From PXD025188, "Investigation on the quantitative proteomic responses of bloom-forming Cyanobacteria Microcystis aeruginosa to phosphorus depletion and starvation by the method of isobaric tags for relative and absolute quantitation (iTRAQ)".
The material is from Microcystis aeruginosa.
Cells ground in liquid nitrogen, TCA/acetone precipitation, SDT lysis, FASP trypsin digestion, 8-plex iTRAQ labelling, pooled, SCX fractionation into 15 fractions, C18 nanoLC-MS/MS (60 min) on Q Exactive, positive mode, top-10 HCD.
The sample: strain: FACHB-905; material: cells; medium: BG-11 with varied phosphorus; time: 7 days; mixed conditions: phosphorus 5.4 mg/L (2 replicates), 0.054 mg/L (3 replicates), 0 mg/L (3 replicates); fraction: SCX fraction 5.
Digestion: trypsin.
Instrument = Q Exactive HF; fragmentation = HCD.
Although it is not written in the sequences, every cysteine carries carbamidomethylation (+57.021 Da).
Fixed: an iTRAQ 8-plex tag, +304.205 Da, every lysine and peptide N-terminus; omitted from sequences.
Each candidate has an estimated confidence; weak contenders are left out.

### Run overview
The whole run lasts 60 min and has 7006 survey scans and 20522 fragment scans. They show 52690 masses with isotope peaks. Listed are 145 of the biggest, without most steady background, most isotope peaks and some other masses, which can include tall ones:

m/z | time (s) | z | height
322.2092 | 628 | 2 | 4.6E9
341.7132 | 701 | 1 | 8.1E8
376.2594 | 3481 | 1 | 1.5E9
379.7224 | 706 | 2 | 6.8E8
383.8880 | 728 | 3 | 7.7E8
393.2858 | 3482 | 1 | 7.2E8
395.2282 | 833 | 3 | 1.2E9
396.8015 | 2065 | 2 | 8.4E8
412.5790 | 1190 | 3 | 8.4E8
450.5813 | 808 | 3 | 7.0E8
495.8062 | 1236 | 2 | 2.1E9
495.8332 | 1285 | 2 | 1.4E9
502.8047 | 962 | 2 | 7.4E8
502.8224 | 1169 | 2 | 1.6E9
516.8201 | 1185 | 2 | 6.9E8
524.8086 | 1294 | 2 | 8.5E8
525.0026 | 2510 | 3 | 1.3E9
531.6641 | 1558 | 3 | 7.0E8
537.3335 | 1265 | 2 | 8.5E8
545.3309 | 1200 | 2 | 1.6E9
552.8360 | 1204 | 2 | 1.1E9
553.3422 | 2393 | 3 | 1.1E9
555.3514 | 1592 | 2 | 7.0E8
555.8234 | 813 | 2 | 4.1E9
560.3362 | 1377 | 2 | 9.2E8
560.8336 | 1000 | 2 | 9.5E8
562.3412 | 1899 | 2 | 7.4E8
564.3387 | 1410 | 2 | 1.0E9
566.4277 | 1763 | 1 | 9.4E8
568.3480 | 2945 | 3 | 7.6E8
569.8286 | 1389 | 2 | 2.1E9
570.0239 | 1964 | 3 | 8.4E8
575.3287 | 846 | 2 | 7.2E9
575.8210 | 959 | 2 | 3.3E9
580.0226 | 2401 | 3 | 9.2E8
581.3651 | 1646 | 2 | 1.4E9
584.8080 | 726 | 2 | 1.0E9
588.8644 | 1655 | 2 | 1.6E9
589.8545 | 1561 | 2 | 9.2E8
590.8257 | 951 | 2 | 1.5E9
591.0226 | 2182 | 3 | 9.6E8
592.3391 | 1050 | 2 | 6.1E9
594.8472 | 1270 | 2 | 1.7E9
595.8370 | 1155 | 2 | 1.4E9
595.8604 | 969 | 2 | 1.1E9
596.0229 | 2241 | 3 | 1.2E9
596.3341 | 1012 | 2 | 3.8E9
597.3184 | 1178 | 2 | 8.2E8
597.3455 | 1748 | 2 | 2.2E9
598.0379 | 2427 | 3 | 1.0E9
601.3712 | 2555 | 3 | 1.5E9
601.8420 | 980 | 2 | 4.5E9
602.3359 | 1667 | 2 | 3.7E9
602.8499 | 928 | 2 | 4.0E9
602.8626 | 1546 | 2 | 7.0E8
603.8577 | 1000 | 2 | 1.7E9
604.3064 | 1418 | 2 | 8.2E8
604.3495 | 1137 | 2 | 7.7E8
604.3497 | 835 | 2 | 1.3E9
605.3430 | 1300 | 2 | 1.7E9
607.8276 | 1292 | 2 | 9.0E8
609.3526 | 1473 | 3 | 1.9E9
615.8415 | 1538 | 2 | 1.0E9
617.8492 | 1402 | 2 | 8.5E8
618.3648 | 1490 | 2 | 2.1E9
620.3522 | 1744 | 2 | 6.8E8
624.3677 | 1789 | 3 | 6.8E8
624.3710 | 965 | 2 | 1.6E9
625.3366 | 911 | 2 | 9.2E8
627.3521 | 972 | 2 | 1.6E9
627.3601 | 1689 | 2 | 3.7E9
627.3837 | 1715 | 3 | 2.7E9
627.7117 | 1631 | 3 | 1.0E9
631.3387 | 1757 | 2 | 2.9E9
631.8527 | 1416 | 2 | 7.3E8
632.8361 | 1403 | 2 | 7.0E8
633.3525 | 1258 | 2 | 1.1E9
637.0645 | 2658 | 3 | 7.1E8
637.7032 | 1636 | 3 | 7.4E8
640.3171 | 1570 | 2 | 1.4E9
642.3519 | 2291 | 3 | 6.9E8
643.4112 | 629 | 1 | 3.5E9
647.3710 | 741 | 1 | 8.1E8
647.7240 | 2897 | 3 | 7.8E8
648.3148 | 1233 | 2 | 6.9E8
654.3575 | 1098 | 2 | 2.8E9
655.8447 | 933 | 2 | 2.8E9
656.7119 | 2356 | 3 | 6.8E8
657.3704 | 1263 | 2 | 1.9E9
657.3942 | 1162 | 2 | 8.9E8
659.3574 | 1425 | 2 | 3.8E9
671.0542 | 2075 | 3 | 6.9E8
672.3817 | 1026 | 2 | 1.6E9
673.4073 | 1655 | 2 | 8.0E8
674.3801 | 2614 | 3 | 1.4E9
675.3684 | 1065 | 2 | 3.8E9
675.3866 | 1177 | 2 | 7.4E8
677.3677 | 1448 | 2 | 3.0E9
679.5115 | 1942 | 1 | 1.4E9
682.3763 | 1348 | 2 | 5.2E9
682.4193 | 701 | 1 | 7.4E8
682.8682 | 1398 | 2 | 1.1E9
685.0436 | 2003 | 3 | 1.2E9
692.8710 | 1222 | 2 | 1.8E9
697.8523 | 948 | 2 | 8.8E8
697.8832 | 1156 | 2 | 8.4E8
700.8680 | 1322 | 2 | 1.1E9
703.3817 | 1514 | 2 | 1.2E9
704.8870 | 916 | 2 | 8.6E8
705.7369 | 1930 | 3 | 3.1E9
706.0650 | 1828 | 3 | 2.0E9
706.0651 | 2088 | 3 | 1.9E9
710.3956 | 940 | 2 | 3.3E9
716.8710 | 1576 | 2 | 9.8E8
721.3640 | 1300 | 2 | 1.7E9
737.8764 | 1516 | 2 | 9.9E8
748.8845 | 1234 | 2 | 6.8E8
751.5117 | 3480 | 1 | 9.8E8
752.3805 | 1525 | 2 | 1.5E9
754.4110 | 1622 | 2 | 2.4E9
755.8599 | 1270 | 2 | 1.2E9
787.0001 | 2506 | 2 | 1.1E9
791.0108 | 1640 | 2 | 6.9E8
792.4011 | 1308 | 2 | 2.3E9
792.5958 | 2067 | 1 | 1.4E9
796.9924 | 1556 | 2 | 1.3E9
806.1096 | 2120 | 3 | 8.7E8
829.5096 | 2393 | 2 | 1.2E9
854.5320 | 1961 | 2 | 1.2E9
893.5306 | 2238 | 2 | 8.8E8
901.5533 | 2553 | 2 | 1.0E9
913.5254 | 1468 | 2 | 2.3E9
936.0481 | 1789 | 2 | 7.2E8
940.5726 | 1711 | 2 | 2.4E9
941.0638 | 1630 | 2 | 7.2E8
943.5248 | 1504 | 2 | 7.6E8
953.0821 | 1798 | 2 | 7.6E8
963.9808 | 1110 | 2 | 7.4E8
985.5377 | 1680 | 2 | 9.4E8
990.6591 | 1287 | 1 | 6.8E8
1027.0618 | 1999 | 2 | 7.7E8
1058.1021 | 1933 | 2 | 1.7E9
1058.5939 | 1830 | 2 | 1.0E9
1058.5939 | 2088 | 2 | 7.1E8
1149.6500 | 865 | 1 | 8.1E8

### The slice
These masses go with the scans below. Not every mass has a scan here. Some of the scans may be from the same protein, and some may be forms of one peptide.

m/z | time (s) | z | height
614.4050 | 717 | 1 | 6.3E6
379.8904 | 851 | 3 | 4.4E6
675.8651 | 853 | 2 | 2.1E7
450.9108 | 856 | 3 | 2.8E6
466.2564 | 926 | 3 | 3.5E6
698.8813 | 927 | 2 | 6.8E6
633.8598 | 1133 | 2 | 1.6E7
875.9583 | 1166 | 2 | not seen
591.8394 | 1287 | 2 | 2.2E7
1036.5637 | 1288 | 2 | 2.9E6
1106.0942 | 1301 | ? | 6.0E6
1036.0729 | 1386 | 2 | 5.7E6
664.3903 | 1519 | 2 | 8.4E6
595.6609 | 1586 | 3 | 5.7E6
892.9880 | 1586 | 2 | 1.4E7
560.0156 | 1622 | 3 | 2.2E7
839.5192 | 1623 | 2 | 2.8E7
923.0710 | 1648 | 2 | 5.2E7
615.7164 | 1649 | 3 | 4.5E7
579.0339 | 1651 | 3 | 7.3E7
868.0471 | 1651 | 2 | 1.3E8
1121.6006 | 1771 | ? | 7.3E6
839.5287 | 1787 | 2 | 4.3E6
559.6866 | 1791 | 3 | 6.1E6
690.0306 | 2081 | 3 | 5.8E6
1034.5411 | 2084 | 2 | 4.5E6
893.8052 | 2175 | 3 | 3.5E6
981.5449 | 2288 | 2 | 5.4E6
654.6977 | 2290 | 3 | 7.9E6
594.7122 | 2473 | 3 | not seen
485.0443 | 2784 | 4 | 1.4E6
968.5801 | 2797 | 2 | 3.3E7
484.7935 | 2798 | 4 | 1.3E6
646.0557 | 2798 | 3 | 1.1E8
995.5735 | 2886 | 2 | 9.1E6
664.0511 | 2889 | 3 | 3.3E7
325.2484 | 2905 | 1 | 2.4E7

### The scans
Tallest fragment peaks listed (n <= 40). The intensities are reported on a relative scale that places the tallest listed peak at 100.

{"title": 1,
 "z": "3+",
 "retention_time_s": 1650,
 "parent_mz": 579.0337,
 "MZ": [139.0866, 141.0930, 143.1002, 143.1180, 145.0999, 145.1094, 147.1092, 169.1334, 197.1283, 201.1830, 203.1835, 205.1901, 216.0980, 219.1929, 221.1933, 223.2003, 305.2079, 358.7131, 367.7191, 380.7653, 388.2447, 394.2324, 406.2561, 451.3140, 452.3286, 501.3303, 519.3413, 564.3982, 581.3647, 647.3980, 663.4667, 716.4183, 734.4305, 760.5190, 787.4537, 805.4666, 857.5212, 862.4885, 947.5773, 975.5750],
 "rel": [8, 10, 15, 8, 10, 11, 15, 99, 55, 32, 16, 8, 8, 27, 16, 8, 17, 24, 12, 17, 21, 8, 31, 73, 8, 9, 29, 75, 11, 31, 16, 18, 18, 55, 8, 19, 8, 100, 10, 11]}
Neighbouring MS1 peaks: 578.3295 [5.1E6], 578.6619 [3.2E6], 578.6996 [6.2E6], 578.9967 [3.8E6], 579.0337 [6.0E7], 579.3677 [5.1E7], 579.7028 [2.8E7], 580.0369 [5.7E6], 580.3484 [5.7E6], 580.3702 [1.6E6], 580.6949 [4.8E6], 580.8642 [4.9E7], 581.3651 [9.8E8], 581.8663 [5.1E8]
Candidates: {"TLQSAGIPVIK": "very high, 99%"}
Peak annotations: y1 451.3140; y2 564.3982; y3 663.4667; y4 760.5190; y4(2+) 380.7653; y7(2+) 501.3303; b1 406.2561; b2 519.3413; b3 647.3980; b4 734.4305; b5 805.4666; b6 862.4885; b7 975.5750; b4-18 716.4183; b5-18 787.4537; a7 947.5773; internal PV-28 169.1334; internal PV 197.1283; internal QS 216.0980

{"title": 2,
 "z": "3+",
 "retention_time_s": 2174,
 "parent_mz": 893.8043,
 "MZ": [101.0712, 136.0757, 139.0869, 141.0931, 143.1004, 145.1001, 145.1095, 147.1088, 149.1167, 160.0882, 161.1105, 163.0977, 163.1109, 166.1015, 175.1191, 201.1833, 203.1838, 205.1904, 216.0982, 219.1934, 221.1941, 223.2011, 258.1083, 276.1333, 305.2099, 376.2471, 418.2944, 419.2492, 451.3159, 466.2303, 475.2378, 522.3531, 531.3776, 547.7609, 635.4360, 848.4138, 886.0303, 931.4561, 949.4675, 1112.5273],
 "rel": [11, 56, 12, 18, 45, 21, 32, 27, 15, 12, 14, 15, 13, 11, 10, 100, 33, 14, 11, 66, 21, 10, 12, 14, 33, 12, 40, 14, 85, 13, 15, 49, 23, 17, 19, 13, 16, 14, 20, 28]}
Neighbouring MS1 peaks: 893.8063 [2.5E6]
Candidates: unknown

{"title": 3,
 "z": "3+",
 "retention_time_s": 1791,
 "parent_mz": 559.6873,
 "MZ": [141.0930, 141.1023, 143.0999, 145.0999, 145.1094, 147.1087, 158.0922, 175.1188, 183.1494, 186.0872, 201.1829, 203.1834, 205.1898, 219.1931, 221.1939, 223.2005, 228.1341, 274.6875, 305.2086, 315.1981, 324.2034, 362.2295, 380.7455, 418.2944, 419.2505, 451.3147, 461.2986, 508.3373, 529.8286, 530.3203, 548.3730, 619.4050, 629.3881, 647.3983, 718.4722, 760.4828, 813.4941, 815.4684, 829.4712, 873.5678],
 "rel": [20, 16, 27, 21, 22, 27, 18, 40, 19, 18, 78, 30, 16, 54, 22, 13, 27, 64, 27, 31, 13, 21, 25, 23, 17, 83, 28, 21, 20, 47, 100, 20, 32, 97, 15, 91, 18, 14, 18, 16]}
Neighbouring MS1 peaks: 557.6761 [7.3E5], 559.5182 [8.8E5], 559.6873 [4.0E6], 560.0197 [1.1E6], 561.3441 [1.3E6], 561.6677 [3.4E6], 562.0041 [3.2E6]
Candidates: {"GVSVLLNAAPK": "very high, 99%"}
Peak annotations: y1 451.3147; y2 548.3730; y2(2+) 274.6875; y3 619.4050; b1 362.2295; b2 461.2986; b4 647.3983; b5 760.4828; b6 873.5678; b3-18 530.3203; b4-18 629.3881; internal NA-28 158.0922; internal NA 186.0872; internal LN 228.1341; tag ion 305.2086

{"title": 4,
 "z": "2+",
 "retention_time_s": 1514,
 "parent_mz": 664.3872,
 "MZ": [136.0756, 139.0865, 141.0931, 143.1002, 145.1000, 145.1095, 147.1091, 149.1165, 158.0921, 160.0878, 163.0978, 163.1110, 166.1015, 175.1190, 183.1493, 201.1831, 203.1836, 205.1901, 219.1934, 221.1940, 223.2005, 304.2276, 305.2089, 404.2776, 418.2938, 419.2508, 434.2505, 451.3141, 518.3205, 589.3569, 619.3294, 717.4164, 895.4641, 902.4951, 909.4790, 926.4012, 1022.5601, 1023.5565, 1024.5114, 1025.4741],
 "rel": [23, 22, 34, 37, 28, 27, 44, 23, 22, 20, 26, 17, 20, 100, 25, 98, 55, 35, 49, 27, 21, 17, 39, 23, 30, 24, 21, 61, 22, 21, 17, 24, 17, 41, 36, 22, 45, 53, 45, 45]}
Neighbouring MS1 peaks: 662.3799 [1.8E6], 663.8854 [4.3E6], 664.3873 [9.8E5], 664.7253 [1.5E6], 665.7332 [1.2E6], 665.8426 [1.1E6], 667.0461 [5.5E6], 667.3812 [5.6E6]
Candidates: {"ISSQFVSVR at M+1": "low, 40%"}
Peak annotations: y1 175.1190; y8 909.4790; b1 418.2938; y1-17 158.0921; y5-18 589.3569; y6-18 717.4164

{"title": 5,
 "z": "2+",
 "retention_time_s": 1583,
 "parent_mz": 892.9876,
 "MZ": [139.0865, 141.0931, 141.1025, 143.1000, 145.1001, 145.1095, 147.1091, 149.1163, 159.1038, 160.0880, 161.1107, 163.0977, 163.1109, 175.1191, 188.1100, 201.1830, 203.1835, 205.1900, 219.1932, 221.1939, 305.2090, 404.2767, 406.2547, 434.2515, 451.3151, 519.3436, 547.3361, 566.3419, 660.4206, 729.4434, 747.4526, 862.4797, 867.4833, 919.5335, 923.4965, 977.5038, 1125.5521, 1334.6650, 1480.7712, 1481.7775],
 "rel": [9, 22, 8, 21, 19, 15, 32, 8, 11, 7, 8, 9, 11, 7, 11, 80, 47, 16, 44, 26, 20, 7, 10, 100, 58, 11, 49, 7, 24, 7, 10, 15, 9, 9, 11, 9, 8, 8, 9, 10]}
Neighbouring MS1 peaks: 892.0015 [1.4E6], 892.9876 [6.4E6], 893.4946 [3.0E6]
Candidates: {"ELLSN(+0.98)DELDK": "very high, 99%"}
Peak annotations: y1 451.3151; y2 566.3419; y5 923.4965; y7 1125.5521; b1 434.2515; b2 547.3361; b3 660.4206; b4 747.4526; b5 862.4797; b6 977.5038; b9 1334.6650; b4-18 729.4434; a1 406.2547; a2 519.3436; tag ion 305.2090

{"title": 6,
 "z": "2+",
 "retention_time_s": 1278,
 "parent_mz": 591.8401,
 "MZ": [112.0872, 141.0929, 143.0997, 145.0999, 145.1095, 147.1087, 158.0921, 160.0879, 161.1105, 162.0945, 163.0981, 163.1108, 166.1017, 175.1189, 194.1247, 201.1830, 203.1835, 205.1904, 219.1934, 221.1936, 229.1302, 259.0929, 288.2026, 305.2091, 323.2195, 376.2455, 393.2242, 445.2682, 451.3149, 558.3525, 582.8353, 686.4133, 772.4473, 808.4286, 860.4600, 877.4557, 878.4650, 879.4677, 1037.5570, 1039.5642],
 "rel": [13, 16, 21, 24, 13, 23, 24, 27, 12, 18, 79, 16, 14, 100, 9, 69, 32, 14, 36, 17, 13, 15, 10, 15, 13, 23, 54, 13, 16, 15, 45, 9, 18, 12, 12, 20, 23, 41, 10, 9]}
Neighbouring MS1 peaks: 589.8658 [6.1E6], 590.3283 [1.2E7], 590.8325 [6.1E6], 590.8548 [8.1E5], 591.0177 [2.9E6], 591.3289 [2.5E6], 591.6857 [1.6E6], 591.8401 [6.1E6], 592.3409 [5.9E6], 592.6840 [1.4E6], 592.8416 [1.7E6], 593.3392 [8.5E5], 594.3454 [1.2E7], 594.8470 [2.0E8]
Candidates: {"TGIVDFAR": "high, 90%"}
Peak annotations: y1 175.1189; y3 393.2242; y1-17 158.0921; y2-17 229.1302; b2-18 445.2682; b3-18 558.3525; b5-18 772.4473; precursor-18(2+) 582.8353; Imm-R-17 112.0872

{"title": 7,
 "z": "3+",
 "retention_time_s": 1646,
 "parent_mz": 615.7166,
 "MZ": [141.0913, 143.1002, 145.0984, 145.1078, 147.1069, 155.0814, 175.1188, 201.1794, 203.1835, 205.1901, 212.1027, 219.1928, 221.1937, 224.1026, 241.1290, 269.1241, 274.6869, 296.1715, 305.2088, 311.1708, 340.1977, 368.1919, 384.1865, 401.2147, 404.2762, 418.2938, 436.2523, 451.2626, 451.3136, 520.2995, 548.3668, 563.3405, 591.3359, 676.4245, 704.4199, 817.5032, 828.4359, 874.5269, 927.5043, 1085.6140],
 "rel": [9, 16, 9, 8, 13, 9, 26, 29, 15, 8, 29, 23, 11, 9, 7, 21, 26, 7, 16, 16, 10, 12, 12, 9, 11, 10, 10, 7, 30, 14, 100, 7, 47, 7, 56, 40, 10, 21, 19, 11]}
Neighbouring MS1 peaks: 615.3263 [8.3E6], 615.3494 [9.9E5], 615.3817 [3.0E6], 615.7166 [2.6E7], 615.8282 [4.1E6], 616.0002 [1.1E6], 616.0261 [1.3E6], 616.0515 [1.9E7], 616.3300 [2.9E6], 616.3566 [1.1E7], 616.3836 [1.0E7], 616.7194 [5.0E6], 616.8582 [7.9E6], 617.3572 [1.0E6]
Candidates: {"SQALIGPNVIPK": "very high, 99%"}
Peak annotations: y1 451.3136; y2 548.3668; y2(2+) 274.6869; b2 520.2995; b3 591.3359; b4 704.4199; b5 817.5032; b6 874.5269; b8 1085.6140; a3 563.3405; a4 676.4245; internal GP 155.0814; internal PN 212.1027; internal GPN 269.1241; internal PNV 311.1708; internal GPNV 368.1919; tag ion 305.2088

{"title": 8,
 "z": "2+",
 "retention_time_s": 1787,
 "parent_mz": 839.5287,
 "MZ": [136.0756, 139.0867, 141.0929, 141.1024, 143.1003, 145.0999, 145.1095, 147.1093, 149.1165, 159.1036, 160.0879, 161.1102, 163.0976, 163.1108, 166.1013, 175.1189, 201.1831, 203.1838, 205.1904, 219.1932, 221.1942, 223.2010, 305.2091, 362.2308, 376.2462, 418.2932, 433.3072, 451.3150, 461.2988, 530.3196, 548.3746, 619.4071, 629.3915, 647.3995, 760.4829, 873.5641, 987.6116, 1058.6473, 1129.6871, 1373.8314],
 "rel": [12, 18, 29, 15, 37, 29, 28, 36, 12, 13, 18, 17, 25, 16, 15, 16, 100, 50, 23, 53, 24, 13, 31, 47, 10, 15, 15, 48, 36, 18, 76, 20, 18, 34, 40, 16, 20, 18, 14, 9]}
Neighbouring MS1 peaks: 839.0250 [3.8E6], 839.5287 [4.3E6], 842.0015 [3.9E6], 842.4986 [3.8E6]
Candidates: {"GVSVLLNAAPK at M+1": "very high, 99%"}
Peak annotations: y1 451.3150; y2 548.3746; y3 619.4071; b1 362.2308; b2 461.2988; b4 647.3995; b5 760.4829; b6 873.5641; b7 987.6116; b8 1058.6473; b9 1129.6871; b3-18 530.3196; b4-18 629.3915; a2 433.3072; tag ion 305.2091

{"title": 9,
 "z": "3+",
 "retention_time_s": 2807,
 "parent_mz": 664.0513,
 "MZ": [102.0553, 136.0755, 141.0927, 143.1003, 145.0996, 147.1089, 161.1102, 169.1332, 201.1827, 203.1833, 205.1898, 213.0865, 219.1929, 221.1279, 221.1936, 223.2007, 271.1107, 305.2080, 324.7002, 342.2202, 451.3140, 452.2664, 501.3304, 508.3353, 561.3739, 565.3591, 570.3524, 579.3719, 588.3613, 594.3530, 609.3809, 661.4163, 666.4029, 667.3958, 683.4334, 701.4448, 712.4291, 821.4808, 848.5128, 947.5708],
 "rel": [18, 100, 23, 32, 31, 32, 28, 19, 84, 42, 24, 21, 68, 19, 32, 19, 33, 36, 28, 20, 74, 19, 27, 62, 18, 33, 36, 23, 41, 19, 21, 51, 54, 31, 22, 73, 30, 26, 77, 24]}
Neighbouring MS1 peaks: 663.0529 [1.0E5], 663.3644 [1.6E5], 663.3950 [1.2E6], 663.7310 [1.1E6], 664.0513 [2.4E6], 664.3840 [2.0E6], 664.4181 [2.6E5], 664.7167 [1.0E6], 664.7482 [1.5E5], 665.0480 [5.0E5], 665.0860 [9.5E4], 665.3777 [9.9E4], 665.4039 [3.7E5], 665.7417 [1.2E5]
Candidates: {"PVSLFVETFGTGK": "very high, 99%"}
Peak annotations: y1 451.3140; y2 508.3353; y3 609.3809; y4 666.4029; b2 501.3304; b3 588.3613; b4 701.4448; b5 848.5128; b6 947.5708; y4-18(2+) 324.7002; b3-18 570.3524; b4-18 683.4334; Imm-E 102.0553; tag ion 305.2080

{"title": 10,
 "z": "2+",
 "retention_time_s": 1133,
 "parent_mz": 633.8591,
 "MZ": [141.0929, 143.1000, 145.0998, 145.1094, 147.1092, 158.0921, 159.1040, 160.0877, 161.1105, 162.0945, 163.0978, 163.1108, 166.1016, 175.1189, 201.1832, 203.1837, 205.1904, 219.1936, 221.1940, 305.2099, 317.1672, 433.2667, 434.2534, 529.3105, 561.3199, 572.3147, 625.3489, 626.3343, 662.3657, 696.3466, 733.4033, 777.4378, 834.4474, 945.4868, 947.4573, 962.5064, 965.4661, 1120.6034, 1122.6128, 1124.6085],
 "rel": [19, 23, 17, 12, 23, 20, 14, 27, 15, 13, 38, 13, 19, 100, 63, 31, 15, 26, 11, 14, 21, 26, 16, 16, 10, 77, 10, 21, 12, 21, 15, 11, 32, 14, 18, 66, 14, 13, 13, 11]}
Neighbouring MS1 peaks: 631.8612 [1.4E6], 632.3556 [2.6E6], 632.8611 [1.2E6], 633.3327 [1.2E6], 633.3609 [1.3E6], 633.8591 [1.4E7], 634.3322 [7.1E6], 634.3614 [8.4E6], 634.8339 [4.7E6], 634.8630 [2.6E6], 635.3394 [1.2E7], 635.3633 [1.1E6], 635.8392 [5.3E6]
Candidates: {"QTATAMAIR": "very high, 99%"}
Peak annotations: y1 175.1189; y5 561.3199; y6 662.3657; y7 733.4033; y8 834.4474; b1 433.2667; b5 777.4378; y1-17 158.0921; b7-17 962.5064; precursor-17(2+) 625.3489; tag ion 305.2099

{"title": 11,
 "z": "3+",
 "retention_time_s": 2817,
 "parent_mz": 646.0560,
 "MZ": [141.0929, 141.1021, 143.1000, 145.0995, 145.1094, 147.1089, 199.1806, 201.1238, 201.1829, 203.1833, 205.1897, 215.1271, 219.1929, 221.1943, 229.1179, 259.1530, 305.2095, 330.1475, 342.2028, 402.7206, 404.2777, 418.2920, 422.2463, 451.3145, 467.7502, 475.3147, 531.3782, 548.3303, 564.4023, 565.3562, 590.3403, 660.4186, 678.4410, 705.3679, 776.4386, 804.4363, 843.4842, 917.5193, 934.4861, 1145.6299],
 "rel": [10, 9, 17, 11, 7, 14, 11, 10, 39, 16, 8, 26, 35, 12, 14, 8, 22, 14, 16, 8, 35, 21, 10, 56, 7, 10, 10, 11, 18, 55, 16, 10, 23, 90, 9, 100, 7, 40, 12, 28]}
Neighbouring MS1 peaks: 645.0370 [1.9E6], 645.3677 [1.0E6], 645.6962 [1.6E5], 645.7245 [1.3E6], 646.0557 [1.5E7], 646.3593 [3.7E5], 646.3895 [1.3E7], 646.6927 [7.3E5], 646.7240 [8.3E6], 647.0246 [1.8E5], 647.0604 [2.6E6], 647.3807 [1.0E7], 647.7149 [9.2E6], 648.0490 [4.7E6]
Candidates: {"VADDVILDLINK": "very high, 99%"}
Peak annotations: y1 451.3145; y2 565.3562; y3 678.4410; b1 404.2777; b2 475.3147; b3 590.3403; b4 705.3679; b5 804.4363; b6 917.5193; b8 1145.6299; y2-17 548.3303; a5 776.4386; internal LD-28 201.1238; internal LD 229.1179; internal ILD 342.2028; tag ion 305.2095

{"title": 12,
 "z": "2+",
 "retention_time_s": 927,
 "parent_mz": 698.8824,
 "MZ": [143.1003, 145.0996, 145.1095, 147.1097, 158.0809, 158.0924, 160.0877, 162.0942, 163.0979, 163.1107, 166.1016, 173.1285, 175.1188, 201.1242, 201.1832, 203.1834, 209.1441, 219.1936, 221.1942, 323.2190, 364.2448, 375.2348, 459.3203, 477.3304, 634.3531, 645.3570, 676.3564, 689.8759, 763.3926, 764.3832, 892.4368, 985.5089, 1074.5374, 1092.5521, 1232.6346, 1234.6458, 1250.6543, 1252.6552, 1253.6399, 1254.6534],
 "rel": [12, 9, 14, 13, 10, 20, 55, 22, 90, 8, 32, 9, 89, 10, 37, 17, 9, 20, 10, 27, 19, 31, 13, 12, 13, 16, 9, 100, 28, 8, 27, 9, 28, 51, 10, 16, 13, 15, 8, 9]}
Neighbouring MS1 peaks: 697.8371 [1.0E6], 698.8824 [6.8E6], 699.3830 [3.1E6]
Candidates: {"SIESATESLR": "very high, 99%"}
Peak annotations: y1 175.1188; y3 375.2348; y6 676.3564; y7 763.3926; y8 892.4368; y1-17 158.0924; a2 477.3304; precursor-18(2+) 689.8759

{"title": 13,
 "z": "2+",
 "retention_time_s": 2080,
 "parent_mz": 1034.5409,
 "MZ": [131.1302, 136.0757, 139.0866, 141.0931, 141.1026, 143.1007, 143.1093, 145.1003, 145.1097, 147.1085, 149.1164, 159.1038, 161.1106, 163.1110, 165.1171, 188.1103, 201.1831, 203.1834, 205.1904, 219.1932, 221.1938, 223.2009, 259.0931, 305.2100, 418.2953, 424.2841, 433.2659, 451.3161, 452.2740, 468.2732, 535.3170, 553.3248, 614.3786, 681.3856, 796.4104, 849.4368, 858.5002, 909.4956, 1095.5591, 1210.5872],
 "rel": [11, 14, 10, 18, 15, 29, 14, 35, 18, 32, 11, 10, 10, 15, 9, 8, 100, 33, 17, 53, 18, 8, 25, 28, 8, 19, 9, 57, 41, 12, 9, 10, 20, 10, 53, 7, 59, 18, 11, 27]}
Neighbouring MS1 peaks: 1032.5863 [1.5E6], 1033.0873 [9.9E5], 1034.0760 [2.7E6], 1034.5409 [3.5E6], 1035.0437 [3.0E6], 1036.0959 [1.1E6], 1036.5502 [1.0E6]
Candidates: {"FTQDIADDPFYK": "very high, 99%"}
Peak annotations: y1 451.3161; y2 614.3786; y4 858.5002; b2 553.3248; b3 681.3856; b4 796.4104; b5 909.4956; b7 1095.5591; b8 1210.5872; b2-18 535.3170; a1 424.2841; Imm-Y 136.0757; tag ion 305.2100

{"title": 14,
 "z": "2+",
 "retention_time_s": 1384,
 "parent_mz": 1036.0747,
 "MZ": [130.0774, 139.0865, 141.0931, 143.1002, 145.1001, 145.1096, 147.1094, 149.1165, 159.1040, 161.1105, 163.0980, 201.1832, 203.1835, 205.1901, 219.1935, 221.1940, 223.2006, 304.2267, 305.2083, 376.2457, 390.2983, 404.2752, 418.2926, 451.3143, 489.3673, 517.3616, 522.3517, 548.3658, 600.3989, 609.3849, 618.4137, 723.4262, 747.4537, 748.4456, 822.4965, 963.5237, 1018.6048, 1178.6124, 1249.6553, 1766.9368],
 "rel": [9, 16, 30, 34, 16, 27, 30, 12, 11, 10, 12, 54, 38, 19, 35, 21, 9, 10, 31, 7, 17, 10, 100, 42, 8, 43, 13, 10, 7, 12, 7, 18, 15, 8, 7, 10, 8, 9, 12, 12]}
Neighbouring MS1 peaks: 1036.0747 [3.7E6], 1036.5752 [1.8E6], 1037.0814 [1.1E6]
Candidates: {"LVTESESQAVNSAK": "very high, 99%"}
Peak annotations: y1 451.3143; y2 522.3517; y3 609.3849; y4 723.4262; y5 822.4965; b1 418.2926; b2 517.3616; b3 618.4137; b4 747.4537; b6 963.5237; b8 1178.6124; b9 1249.6553; b3-18 600.3989; a1 390.2983; a2 489.3673; tag ion 305.2083

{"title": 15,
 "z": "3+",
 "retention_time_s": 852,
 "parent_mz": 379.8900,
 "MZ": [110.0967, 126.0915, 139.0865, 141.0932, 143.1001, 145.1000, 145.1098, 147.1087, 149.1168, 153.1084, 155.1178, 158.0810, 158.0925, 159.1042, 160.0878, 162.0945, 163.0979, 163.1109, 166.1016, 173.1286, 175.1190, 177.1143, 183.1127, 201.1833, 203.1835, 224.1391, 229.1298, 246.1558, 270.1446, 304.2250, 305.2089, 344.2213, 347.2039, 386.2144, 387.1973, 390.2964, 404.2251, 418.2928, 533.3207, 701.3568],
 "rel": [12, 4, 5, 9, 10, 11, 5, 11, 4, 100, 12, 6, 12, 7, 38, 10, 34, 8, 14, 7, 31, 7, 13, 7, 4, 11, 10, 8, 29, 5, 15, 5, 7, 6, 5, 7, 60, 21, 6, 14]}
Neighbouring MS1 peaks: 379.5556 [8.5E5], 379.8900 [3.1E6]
Candidates: not identified

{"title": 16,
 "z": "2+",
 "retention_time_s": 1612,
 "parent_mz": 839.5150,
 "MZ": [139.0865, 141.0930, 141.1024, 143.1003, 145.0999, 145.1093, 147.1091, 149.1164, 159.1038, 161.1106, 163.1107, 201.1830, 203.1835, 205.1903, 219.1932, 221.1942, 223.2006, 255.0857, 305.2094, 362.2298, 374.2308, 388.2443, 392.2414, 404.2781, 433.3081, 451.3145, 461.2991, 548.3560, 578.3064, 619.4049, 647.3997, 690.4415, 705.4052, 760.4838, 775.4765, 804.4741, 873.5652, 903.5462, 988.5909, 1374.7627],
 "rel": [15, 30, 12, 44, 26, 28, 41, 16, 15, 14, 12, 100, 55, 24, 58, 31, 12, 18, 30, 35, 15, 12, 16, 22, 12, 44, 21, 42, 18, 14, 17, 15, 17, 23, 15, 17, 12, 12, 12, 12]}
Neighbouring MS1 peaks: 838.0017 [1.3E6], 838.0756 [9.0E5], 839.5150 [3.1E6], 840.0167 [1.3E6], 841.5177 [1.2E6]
Against scan 3, the neutral mass is about 0.98 Da heavier. Recurring here: scan 3's b1, b2, b4, b5, b6, y1 and y3.
Candidates: {"GVSVLLN(+0.98)AAPK": "very high, 98%"}
Peak annotations: y1 451.3145; y3 619.4049; y4 690.4415; b1 362.2298; b2 461.2991; b4 647.3997; b5 760.4838; b6 873.5652; b7 988.5909; a2 433.3081; tag ion 305.2094

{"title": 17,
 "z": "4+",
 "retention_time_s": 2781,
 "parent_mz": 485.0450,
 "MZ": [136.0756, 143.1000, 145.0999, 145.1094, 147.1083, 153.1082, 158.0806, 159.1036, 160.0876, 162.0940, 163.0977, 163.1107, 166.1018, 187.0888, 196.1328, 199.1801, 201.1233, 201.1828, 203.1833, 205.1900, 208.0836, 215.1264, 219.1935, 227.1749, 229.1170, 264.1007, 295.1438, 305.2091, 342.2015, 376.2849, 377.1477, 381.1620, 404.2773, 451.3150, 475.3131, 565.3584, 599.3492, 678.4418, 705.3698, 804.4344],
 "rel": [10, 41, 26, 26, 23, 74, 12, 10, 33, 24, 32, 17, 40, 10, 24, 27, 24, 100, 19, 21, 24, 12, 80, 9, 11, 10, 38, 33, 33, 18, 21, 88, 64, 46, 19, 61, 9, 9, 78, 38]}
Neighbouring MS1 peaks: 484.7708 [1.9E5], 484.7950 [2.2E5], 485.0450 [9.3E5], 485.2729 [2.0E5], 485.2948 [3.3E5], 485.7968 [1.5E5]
Candidates: {"VADDVILDLINK at M+1": "very high, 99%"}
Peak annotations: y1 451.3150; y2 565.3584; y3 678.4418; b1 404.2773; b2 475.3131; b4 705.3698; b5 804.4344; a1 376.2849; internal ILD 342.2015; tag ion 305.2091

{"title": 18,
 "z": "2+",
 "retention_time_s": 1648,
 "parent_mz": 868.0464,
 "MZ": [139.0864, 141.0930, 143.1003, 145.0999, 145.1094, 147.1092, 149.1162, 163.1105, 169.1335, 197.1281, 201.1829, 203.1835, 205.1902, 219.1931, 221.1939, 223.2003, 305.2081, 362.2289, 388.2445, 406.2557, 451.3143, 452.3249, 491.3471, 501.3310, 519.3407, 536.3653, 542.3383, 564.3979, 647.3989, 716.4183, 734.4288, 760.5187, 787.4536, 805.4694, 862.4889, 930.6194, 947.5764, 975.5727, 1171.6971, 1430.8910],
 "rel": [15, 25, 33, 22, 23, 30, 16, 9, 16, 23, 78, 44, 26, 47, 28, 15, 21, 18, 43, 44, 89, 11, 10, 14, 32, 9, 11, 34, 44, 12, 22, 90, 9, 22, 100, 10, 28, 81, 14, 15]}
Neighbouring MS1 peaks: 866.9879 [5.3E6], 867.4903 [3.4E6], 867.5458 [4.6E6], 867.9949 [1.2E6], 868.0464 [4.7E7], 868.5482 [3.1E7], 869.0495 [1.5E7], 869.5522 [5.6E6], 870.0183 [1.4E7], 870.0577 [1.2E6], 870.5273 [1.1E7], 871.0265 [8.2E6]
The same neutral mass as scan 1, at another charge and at about the same time. The peaks in common include scan 1's b4, b5, b6, b7, y1, y2, y4 and y7(2+).
Candidates: {"TLQSAGIPVIK": "very high, 99%"}
Peak annotations: y1 451.3143; y2 564.3979; y4 760.5187; y6 930.6194; y7(2+) 501.3310; b1 406.2557; b2 519.3407; b3 647.3989; b4 734.4288; b5 805.4694; b6 862.4889; b7 975.5727; b9 1171.6971; b4-18 716.4183; b5-18 787.4536; a2 491.3471; a7 947.5764; internal PV-28 169.1335; internal PV 197.1281; tag ion 305.2081

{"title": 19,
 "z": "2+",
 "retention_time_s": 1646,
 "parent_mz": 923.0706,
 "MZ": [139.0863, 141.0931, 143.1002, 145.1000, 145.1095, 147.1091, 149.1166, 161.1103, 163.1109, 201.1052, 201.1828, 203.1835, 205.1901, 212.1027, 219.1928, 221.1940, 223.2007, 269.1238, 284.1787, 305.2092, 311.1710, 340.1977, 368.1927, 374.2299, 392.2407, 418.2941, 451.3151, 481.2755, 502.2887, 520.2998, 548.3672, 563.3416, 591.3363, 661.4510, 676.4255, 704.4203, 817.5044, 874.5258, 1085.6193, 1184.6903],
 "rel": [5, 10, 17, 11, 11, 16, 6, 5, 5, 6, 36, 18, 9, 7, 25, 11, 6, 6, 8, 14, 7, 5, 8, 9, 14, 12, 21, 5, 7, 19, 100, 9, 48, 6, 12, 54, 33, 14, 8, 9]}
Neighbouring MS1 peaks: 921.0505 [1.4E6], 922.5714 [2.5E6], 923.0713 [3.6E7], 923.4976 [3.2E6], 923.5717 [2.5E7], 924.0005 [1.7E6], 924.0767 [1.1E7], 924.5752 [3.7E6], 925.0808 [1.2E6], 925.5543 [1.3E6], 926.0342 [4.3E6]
Same neutral mass as scan 7, at another charge and at about the same time. Recurring here: scan 7's b2, b3, b4, b5, b6, b8, y1 and y2.
Candidates: {"SQALIGPNVIPK": "very high, 99%"}
Peak annotations: y1 451.3151; y2 548.3672; y3 661.4510; b1 392.2407; b2 520.2998; b3 591.3363; b4 704.4203; b5 817.5044; b6 874.5258; b8 1085.6193; b9 1184.6903; b2-18 502.2887; a3 563.3416; a4 676.4255; internal PN 212.1027; internal GPN 269.1238; internal PNV 311.1710; internal GPNV 368.1927; tag ion 305.2092

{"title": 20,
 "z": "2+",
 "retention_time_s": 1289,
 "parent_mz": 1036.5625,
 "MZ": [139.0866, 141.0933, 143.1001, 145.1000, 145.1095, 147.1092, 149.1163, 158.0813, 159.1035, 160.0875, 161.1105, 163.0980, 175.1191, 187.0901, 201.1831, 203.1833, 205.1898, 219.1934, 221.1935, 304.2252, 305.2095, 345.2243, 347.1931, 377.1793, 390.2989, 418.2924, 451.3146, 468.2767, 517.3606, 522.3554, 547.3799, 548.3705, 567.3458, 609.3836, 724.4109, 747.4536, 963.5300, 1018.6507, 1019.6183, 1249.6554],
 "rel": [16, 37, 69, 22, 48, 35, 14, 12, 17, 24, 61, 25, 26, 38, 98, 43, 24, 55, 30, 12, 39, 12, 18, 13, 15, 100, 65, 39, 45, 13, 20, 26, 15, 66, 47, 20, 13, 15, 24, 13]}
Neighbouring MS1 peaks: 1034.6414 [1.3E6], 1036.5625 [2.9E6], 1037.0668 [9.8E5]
Against scan 14, this peptide measures about 0.98 Da heavier. Shared peaks include that scan's b1, b2, b4, b6, b9, y1, y2 and y3. Moved by the same mass: that scan's y4 to 724.4109.
Candidates: {"LVTESESQAVN(+0.98)SAK": "very high, 99%"}
Peak annotations: y1 451.3146; y2 522.3554; y3 609.3836; y4 724.4109; b1 418.2924; b2 517.3606; b4 747.4536; b6 963.5300; b9 1249.6554; a1 390.2989; tag ion 305.2095

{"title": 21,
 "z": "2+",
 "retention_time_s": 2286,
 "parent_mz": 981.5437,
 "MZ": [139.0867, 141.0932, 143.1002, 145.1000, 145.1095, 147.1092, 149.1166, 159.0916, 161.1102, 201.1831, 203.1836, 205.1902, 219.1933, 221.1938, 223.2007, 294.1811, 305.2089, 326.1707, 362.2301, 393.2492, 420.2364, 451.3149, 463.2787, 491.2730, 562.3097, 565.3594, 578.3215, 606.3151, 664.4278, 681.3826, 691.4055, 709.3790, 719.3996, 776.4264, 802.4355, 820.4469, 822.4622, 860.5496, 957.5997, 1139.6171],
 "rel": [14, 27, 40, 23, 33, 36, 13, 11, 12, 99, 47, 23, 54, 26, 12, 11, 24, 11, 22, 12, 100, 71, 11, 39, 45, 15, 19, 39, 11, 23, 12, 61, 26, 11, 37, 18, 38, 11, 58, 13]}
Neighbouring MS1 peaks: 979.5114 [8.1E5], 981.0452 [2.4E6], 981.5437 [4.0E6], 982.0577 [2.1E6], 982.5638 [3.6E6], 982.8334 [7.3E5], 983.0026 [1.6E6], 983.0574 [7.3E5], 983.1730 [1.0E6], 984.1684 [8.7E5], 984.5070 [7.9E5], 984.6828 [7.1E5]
Candidates: {"GEAFLPLDTFDK at M+1": "very high, 99%"}
Peak annotations: y1 451.3149; y7 1139.6171; b1 362.2301; b2 491.2730; b3 562.3097; b4 709.3790; b5 822.4622; a2 463.2787; a4 681.3826; internal PLD 326.1707; tag ion 305.2089

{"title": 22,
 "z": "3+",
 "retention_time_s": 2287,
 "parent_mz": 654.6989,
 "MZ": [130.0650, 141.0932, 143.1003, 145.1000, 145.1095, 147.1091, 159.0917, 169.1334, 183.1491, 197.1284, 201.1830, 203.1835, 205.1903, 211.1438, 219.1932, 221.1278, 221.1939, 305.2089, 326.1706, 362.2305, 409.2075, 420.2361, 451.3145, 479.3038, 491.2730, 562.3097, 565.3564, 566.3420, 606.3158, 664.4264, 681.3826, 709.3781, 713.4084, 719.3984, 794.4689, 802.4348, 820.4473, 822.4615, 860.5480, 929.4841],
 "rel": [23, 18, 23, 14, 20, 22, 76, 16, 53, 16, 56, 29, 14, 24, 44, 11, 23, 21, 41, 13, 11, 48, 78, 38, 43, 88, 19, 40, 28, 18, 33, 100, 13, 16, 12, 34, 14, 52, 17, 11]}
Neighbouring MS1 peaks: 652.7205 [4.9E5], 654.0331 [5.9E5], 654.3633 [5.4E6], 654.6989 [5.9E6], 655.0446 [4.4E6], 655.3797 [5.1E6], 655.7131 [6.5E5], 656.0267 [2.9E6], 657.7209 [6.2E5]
Candidates: {"GEAFLPLDTFDK at M+1": "very high, 99%"}
Peak annotations: y1 451.3145; y2 566.3420; y3 713.4084; y5 929.4841; b1 362.2305; b2 491.2730; b3 562.3097; b4 709.3781; b5 822.4615; a4 681.3826; a5 794.4689; internal PLD 326.1706; tag ion 305.2089

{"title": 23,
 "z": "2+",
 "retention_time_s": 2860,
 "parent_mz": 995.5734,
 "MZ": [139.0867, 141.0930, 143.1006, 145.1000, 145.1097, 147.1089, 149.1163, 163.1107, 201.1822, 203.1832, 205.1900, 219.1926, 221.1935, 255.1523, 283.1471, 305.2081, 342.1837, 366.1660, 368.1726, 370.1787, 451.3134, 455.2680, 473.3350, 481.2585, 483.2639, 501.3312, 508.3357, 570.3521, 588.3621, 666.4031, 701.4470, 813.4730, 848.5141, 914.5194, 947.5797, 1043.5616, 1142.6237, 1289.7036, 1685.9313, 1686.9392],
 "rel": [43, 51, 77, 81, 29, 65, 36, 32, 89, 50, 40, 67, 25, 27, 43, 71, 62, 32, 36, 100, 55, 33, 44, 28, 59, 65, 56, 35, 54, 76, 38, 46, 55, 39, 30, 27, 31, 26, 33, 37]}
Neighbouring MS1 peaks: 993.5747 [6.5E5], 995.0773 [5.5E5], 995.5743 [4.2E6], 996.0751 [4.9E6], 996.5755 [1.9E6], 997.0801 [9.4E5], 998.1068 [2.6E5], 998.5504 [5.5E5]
Same neutral mass as scan 9, in a different charge state. Shared peaks include that scan's b2, b3, b4, b5, b6, y1, y2 and y4.
Candidates: {"PVSLFVETFGTGK": "very high, 99%"}
Peak annotations: y1 451.3134; y2 508.3357; y4 666.4031; y5 813.4730; y6 914.5194; y7 1043.5616; y8 1142.6237; y9 1289.7036; b2 501.3312; b3 588.3621; b4 701.4470; b5 848.5141; b6 947.5797; b3-18 570.3521; a2 473.3350; tag ion 305.2081

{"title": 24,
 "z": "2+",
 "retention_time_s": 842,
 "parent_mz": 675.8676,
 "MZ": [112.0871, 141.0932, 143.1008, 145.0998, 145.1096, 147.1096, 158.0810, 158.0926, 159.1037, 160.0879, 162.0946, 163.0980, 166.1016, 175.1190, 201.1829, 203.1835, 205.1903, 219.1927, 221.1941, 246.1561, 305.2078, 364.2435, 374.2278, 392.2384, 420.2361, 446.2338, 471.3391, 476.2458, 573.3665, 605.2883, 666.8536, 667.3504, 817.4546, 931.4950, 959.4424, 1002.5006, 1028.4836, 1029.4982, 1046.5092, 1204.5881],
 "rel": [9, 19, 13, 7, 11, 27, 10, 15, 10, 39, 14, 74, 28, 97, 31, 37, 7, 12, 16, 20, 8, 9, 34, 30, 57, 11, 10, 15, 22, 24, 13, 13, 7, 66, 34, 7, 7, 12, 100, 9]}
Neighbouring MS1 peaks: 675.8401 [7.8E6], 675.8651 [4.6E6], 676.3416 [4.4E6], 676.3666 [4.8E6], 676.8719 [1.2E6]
Candidates: {"N(+0.98)NQTLQTAR": "very high, 98%"}
Peak annotations: y1 175.1190; y2 246.1561; y7 817.4546; y8 931.4950; b1 420.2361; y1-17 158.0926; precursor-17(2+) 667.3504; Imm-R-17 112.0871

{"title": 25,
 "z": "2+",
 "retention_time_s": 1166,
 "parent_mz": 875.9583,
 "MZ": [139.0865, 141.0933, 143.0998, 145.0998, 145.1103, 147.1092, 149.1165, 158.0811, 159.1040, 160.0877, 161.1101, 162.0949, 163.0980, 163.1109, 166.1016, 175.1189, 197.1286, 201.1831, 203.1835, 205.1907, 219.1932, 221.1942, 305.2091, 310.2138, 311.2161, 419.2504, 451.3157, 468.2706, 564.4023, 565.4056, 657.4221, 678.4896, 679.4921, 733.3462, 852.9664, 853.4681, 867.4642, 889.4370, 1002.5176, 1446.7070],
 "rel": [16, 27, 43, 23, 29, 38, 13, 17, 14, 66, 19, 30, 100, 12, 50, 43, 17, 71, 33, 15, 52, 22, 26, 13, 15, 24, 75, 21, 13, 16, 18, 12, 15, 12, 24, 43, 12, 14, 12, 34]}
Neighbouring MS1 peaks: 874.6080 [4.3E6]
Candidates: {"NQTTLGVGAGQMNR": "high, 90%"}
Peak annotations: y1 175.1189; y7 733.3462; y9 889.4370; y10 1002.5176; b1 419.2504; precursor-17(2+) 867.4642

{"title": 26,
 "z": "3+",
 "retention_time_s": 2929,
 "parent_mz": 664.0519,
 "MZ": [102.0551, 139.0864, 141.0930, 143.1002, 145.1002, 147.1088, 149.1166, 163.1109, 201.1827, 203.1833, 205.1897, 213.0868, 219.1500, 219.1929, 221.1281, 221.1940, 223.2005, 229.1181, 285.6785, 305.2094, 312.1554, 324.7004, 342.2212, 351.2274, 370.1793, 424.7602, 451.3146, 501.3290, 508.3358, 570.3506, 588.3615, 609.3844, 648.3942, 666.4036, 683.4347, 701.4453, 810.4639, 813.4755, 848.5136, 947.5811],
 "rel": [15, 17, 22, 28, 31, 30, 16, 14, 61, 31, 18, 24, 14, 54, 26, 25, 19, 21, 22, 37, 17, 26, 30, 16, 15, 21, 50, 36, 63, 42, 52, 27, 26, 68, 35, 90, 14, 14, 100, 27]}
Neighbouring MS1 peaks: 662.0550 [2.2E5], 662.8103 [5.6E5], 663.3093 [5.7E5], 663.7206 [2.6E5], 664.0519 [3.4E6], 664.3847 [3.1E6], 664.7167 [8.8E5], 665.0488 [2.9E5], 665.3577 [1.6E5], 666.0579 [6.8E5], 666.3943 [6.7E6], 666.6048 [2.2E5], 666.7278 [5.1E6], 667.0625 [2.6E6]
Same neutral mass as scan 23, in a different charge state. Recurring here: that scan's b3, b4, b5, b6, y1, y2, y4 and y5.
Candidates: {"PVSLFVETFGTGK": "very high, 99%"}
Peak annotations: y1 451.3146; y2 508.3358; y3 609.3844; y4 666.4036; y5 813.4755; b2 501.3290; b3 588.3615; b4 701.4453; b5 848.5136; b6 947.5811; y4-18 648.3942; y4-18(2+) 324.7004; b3-18 570.3506; b4-18 683.4347; internal VE 229.1181; Imm-E 102.0551; tag ion 305.2094

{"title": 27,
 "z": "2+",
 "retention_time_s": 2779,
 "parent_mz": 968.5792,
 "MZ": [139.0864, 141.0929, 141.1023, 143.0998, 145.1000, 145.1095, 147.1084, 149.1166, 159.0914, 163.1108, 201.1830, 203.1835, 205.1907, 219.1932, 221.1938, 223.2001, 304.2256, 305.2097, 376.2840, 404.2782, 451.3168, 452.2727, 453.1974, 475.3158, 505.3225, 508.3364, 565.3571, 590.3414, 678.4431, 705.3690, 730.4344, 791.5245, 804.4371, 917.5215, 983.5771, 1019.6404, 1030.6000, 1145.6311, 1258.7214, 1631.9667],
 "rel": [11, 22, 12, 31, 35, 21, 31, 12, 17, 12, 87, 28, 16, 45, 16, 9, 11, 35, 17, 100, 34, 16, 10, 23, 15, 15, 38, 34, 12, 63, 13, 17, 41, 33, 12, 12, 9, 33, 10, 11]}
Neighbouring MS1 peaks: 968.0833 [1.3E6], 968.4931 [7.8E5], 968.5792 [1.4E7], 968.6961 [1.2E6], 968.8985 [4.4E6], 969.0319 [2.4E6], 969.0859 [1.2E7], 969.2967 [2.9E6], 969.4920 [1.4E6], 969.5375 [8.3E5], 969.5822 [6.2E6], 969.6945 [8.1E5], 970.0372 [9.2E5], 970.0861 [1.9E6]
Same neutral mass as scan 11, in a different charge state. Recurring here: scan 11's b3, b4, b5, b6, b8, y1, y2 and y3.
Candidates: {"VADDVILDLINK": "very high, 99%"}
Peak annotations: y1 451.3168; y2 565.3571; y3 678.4431; y4 791.5245; y6 1019.6404; b1 404.2782; b2 475.3158; b3 590.3414; b4 705.3690; b5 804.4371; b6 917.5215; b7 1030.6000; b8 1145.6311; b9 1258.7214; a1 376.2840; tag ion 305.2097

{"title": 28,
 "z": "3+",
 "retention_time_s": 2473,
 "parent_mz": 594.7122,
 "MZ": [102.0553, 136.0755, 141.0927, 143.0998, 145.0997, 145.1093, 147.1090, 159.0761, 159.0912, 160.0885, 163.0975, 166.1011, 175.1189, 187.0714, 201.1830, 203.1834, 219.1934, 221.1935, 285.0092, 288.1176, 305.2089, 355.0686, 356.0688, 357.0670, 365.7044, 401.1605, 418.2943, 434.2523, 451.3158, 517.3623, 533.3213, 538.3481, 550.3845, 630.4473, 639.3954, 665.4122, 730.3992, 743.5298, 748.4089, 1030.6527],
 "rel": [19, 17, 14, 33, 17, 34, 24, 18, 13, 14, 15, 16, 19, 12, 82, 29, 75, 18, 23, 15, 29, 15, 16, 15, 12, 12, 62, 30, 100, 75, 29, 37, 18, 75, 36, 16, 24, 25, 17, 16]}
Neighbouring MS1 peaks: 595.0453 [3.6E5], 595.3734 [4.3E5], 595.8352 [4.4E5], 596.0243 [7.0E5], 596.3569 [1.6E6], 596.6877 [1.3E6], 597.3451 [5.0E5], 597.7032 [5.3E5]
Candidates: {"LVLITGEITSK": "very high, 99%"}
Peak annotations: y1 451.3158; y2 538.3481; y3 639.3954; b1 418.2943; b2 517.3623; b3 630.4473; b4 743.5298; internal TGE 288.1176; Imm-E 102.0553; tag ion 305.2089

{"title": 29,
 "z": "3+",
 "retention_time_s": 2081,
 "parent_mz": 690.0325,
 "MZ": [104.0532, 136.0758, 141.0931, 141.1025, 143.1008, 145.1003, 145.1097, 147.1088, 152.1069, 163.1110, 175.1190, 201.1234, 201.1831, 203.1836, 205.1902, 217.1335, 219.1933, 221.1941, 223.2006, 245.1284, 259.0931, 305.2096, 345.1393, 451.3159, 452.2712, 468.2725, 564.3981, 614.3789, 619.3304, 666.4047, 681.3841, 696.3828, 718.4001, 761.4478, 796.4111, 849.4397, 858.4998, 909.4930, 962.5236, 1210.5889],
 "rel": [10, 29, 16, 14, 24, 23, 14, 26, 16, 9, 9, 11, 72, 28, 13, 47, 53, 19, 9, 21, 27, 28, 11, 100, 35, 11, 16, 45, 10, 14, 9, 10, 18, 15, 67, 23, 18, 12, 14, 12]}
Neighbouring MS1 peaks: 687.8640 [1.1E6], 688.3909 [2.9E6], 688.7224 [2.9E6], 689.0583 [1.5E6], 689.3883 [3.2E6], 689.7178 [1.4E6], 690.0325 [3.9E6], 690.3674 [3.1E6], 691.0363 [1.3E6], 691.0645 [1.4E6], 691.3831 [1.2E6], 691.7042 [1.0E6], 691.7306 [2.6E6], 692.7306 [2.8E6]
Same neutral mass as scan 13, in a different charge state and at about the same time. The peaks in common include scan 13's b3, b4, b5, b8, y1, y2 and y4.
Candidates: {"FTQDIADDPFYK": "very high, 99%"}
Peak annotations: y1 451.3159; y2 614.3789; y3 761.4478; y4 858.4998; b3 681.3841; b4 796.4111; b5 909.4930; b8 1210.5889; b6-18 962.5236; internal TQD 345.1393; Imm-Y 136.0758; tag ion 305.2096

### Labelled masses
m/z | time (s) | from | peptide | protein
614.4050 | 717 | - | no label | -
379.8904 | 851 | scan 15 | no label | -
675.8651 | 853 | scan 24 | N(+0.98)NQTLQTAR | Outer membrane efflux protein (B0JUA7)
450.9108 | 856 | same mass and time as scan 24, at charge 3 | N(+0.98)NQTLQTAR | Outer membrane efflux protein (B0JUA7)
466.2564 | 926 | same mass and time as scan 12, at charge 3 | SIESATESLR | Outer membrane efflux protein (B0JUA7)
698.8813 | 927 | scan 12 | SIESATESLR | Outer membrane efflux protein (B0JUA7)
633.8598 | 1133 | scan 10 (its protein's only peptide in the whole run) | QTATAMAIR | Glycosidase-like protein (B0JQK4) (rests on one peptide)
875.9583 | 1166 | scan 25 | NQTTLGVGAGQMNR | purH
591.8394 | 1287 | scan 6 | TGIVDFAR | purH
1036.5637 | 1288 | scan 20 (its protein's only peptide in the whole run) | LVTESESQAVN(+0.98)SAK | Flagellar assembly protein H (B0JPI6) (rests on one peptide)
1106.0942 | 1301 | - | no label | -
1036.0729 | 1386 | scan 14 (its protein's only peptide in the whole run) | LVTESESQAVNSAK | Flagellar assembly protein H (B0JPI6) (rests on one peptide)
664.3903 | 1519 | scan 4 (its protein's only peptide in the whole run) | ISSQFVSVR at M+1 (only a guess) | ligA, if the peptide is right (rests on one peptide)
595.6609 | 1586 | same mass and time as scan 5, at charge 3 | ELLSN(+0.98)DELDK | metK
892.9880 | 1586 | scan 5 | ELLSN(+0.98)DELDK | metK
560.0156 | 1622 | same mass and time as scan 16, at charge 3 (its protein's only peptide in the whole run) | GVSVLLN(+0.98)AAPK | Probable glycosyl transferase (B0JJ30) (rests on one peptide)
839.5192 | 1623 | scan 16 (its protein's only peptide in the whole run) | GVSVLLN(+0.98)AAPK | Probable glycosyl transferase (B0JJ30) (rests on one peptide)
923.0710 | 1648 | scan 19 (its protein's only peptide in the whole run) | SQALIGPNVIPK | Integral membrane protein, interacts with FtsH (B0JG20) (rests on one peptide)
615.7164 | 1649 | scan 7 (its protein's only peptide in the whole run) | SQALIGPNVIPK | Integral membrane protein, interacts with FtsH (B0JG20) (rests on one peptide)
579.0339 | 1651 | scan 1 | TLQSAGIPVIK | purH
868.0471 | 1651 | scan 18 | TLQSAGIPVIK | purH
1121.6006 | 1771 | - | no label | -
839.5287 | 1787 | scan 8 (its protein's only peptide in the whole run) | GVSVLLNAAPK at M+1 | Probable glycosyl transferase (B0JJ30) (rests on one peptide)
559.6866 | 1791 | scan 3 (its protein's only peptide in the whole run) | GVSVLLNAAPK | Probable glycosyl transferase (B0JJ30) (rests on one peptide)
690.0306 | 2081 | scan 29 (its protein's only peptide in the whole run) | FTQDIADDPFYK | desC (rests on one peptide)
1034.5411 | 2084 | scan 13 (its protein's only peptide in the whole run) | FTQDIADDPFYK | desC (rests on one peptide)
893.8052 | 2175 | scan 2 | no label | -
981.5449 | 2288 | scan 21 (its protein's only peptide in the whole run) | GEAFLPLDTFDK at M+1 | ligA (rests on one peptide)
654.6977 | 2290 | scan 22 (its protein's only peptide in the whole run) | GEAFLPLDTFDK at M+1 | ligA (rests on one peptide)
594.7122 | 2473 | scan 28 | LVLITGEITSK | metK
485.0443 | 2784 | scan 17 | VADDVILDLINK at M+1 | metK
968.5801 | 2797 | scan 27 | VADDVILDLINK | metK
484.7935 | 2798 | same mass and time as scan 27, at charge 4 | VADDVILDLINK | metK
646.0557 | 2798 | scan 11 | VADDVILDLINK | metK
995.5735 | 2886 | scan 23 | PVSLFVETFGTGK | metK
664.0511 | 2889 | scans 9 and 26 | PVSLFVETFGTGK | metK
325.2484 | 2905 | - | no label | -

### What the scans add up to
- Scans 1, 6, 18 and 25: 3 peptides of Bifunctional purine biosynthesis protein PurH (purH, B0JL55). These scans cover residues 13-20, 39-49 and 422-435 of its 511 residues.
- Scans 5, 9, 11, 17, 23, 26, 27 and 28: 4 peptides of S-adenosylmethionine synthase (metK, B0JUH1). These scans cover residues 51-61, 116-125 and 329-353 of its 416 residues.
- Scans 12 and 24: 2 peptides of Outer membrane efflux protein (MAE_14730, B0JUA7). These scans cover residues 104-112 and 442-451 of its 511 residues.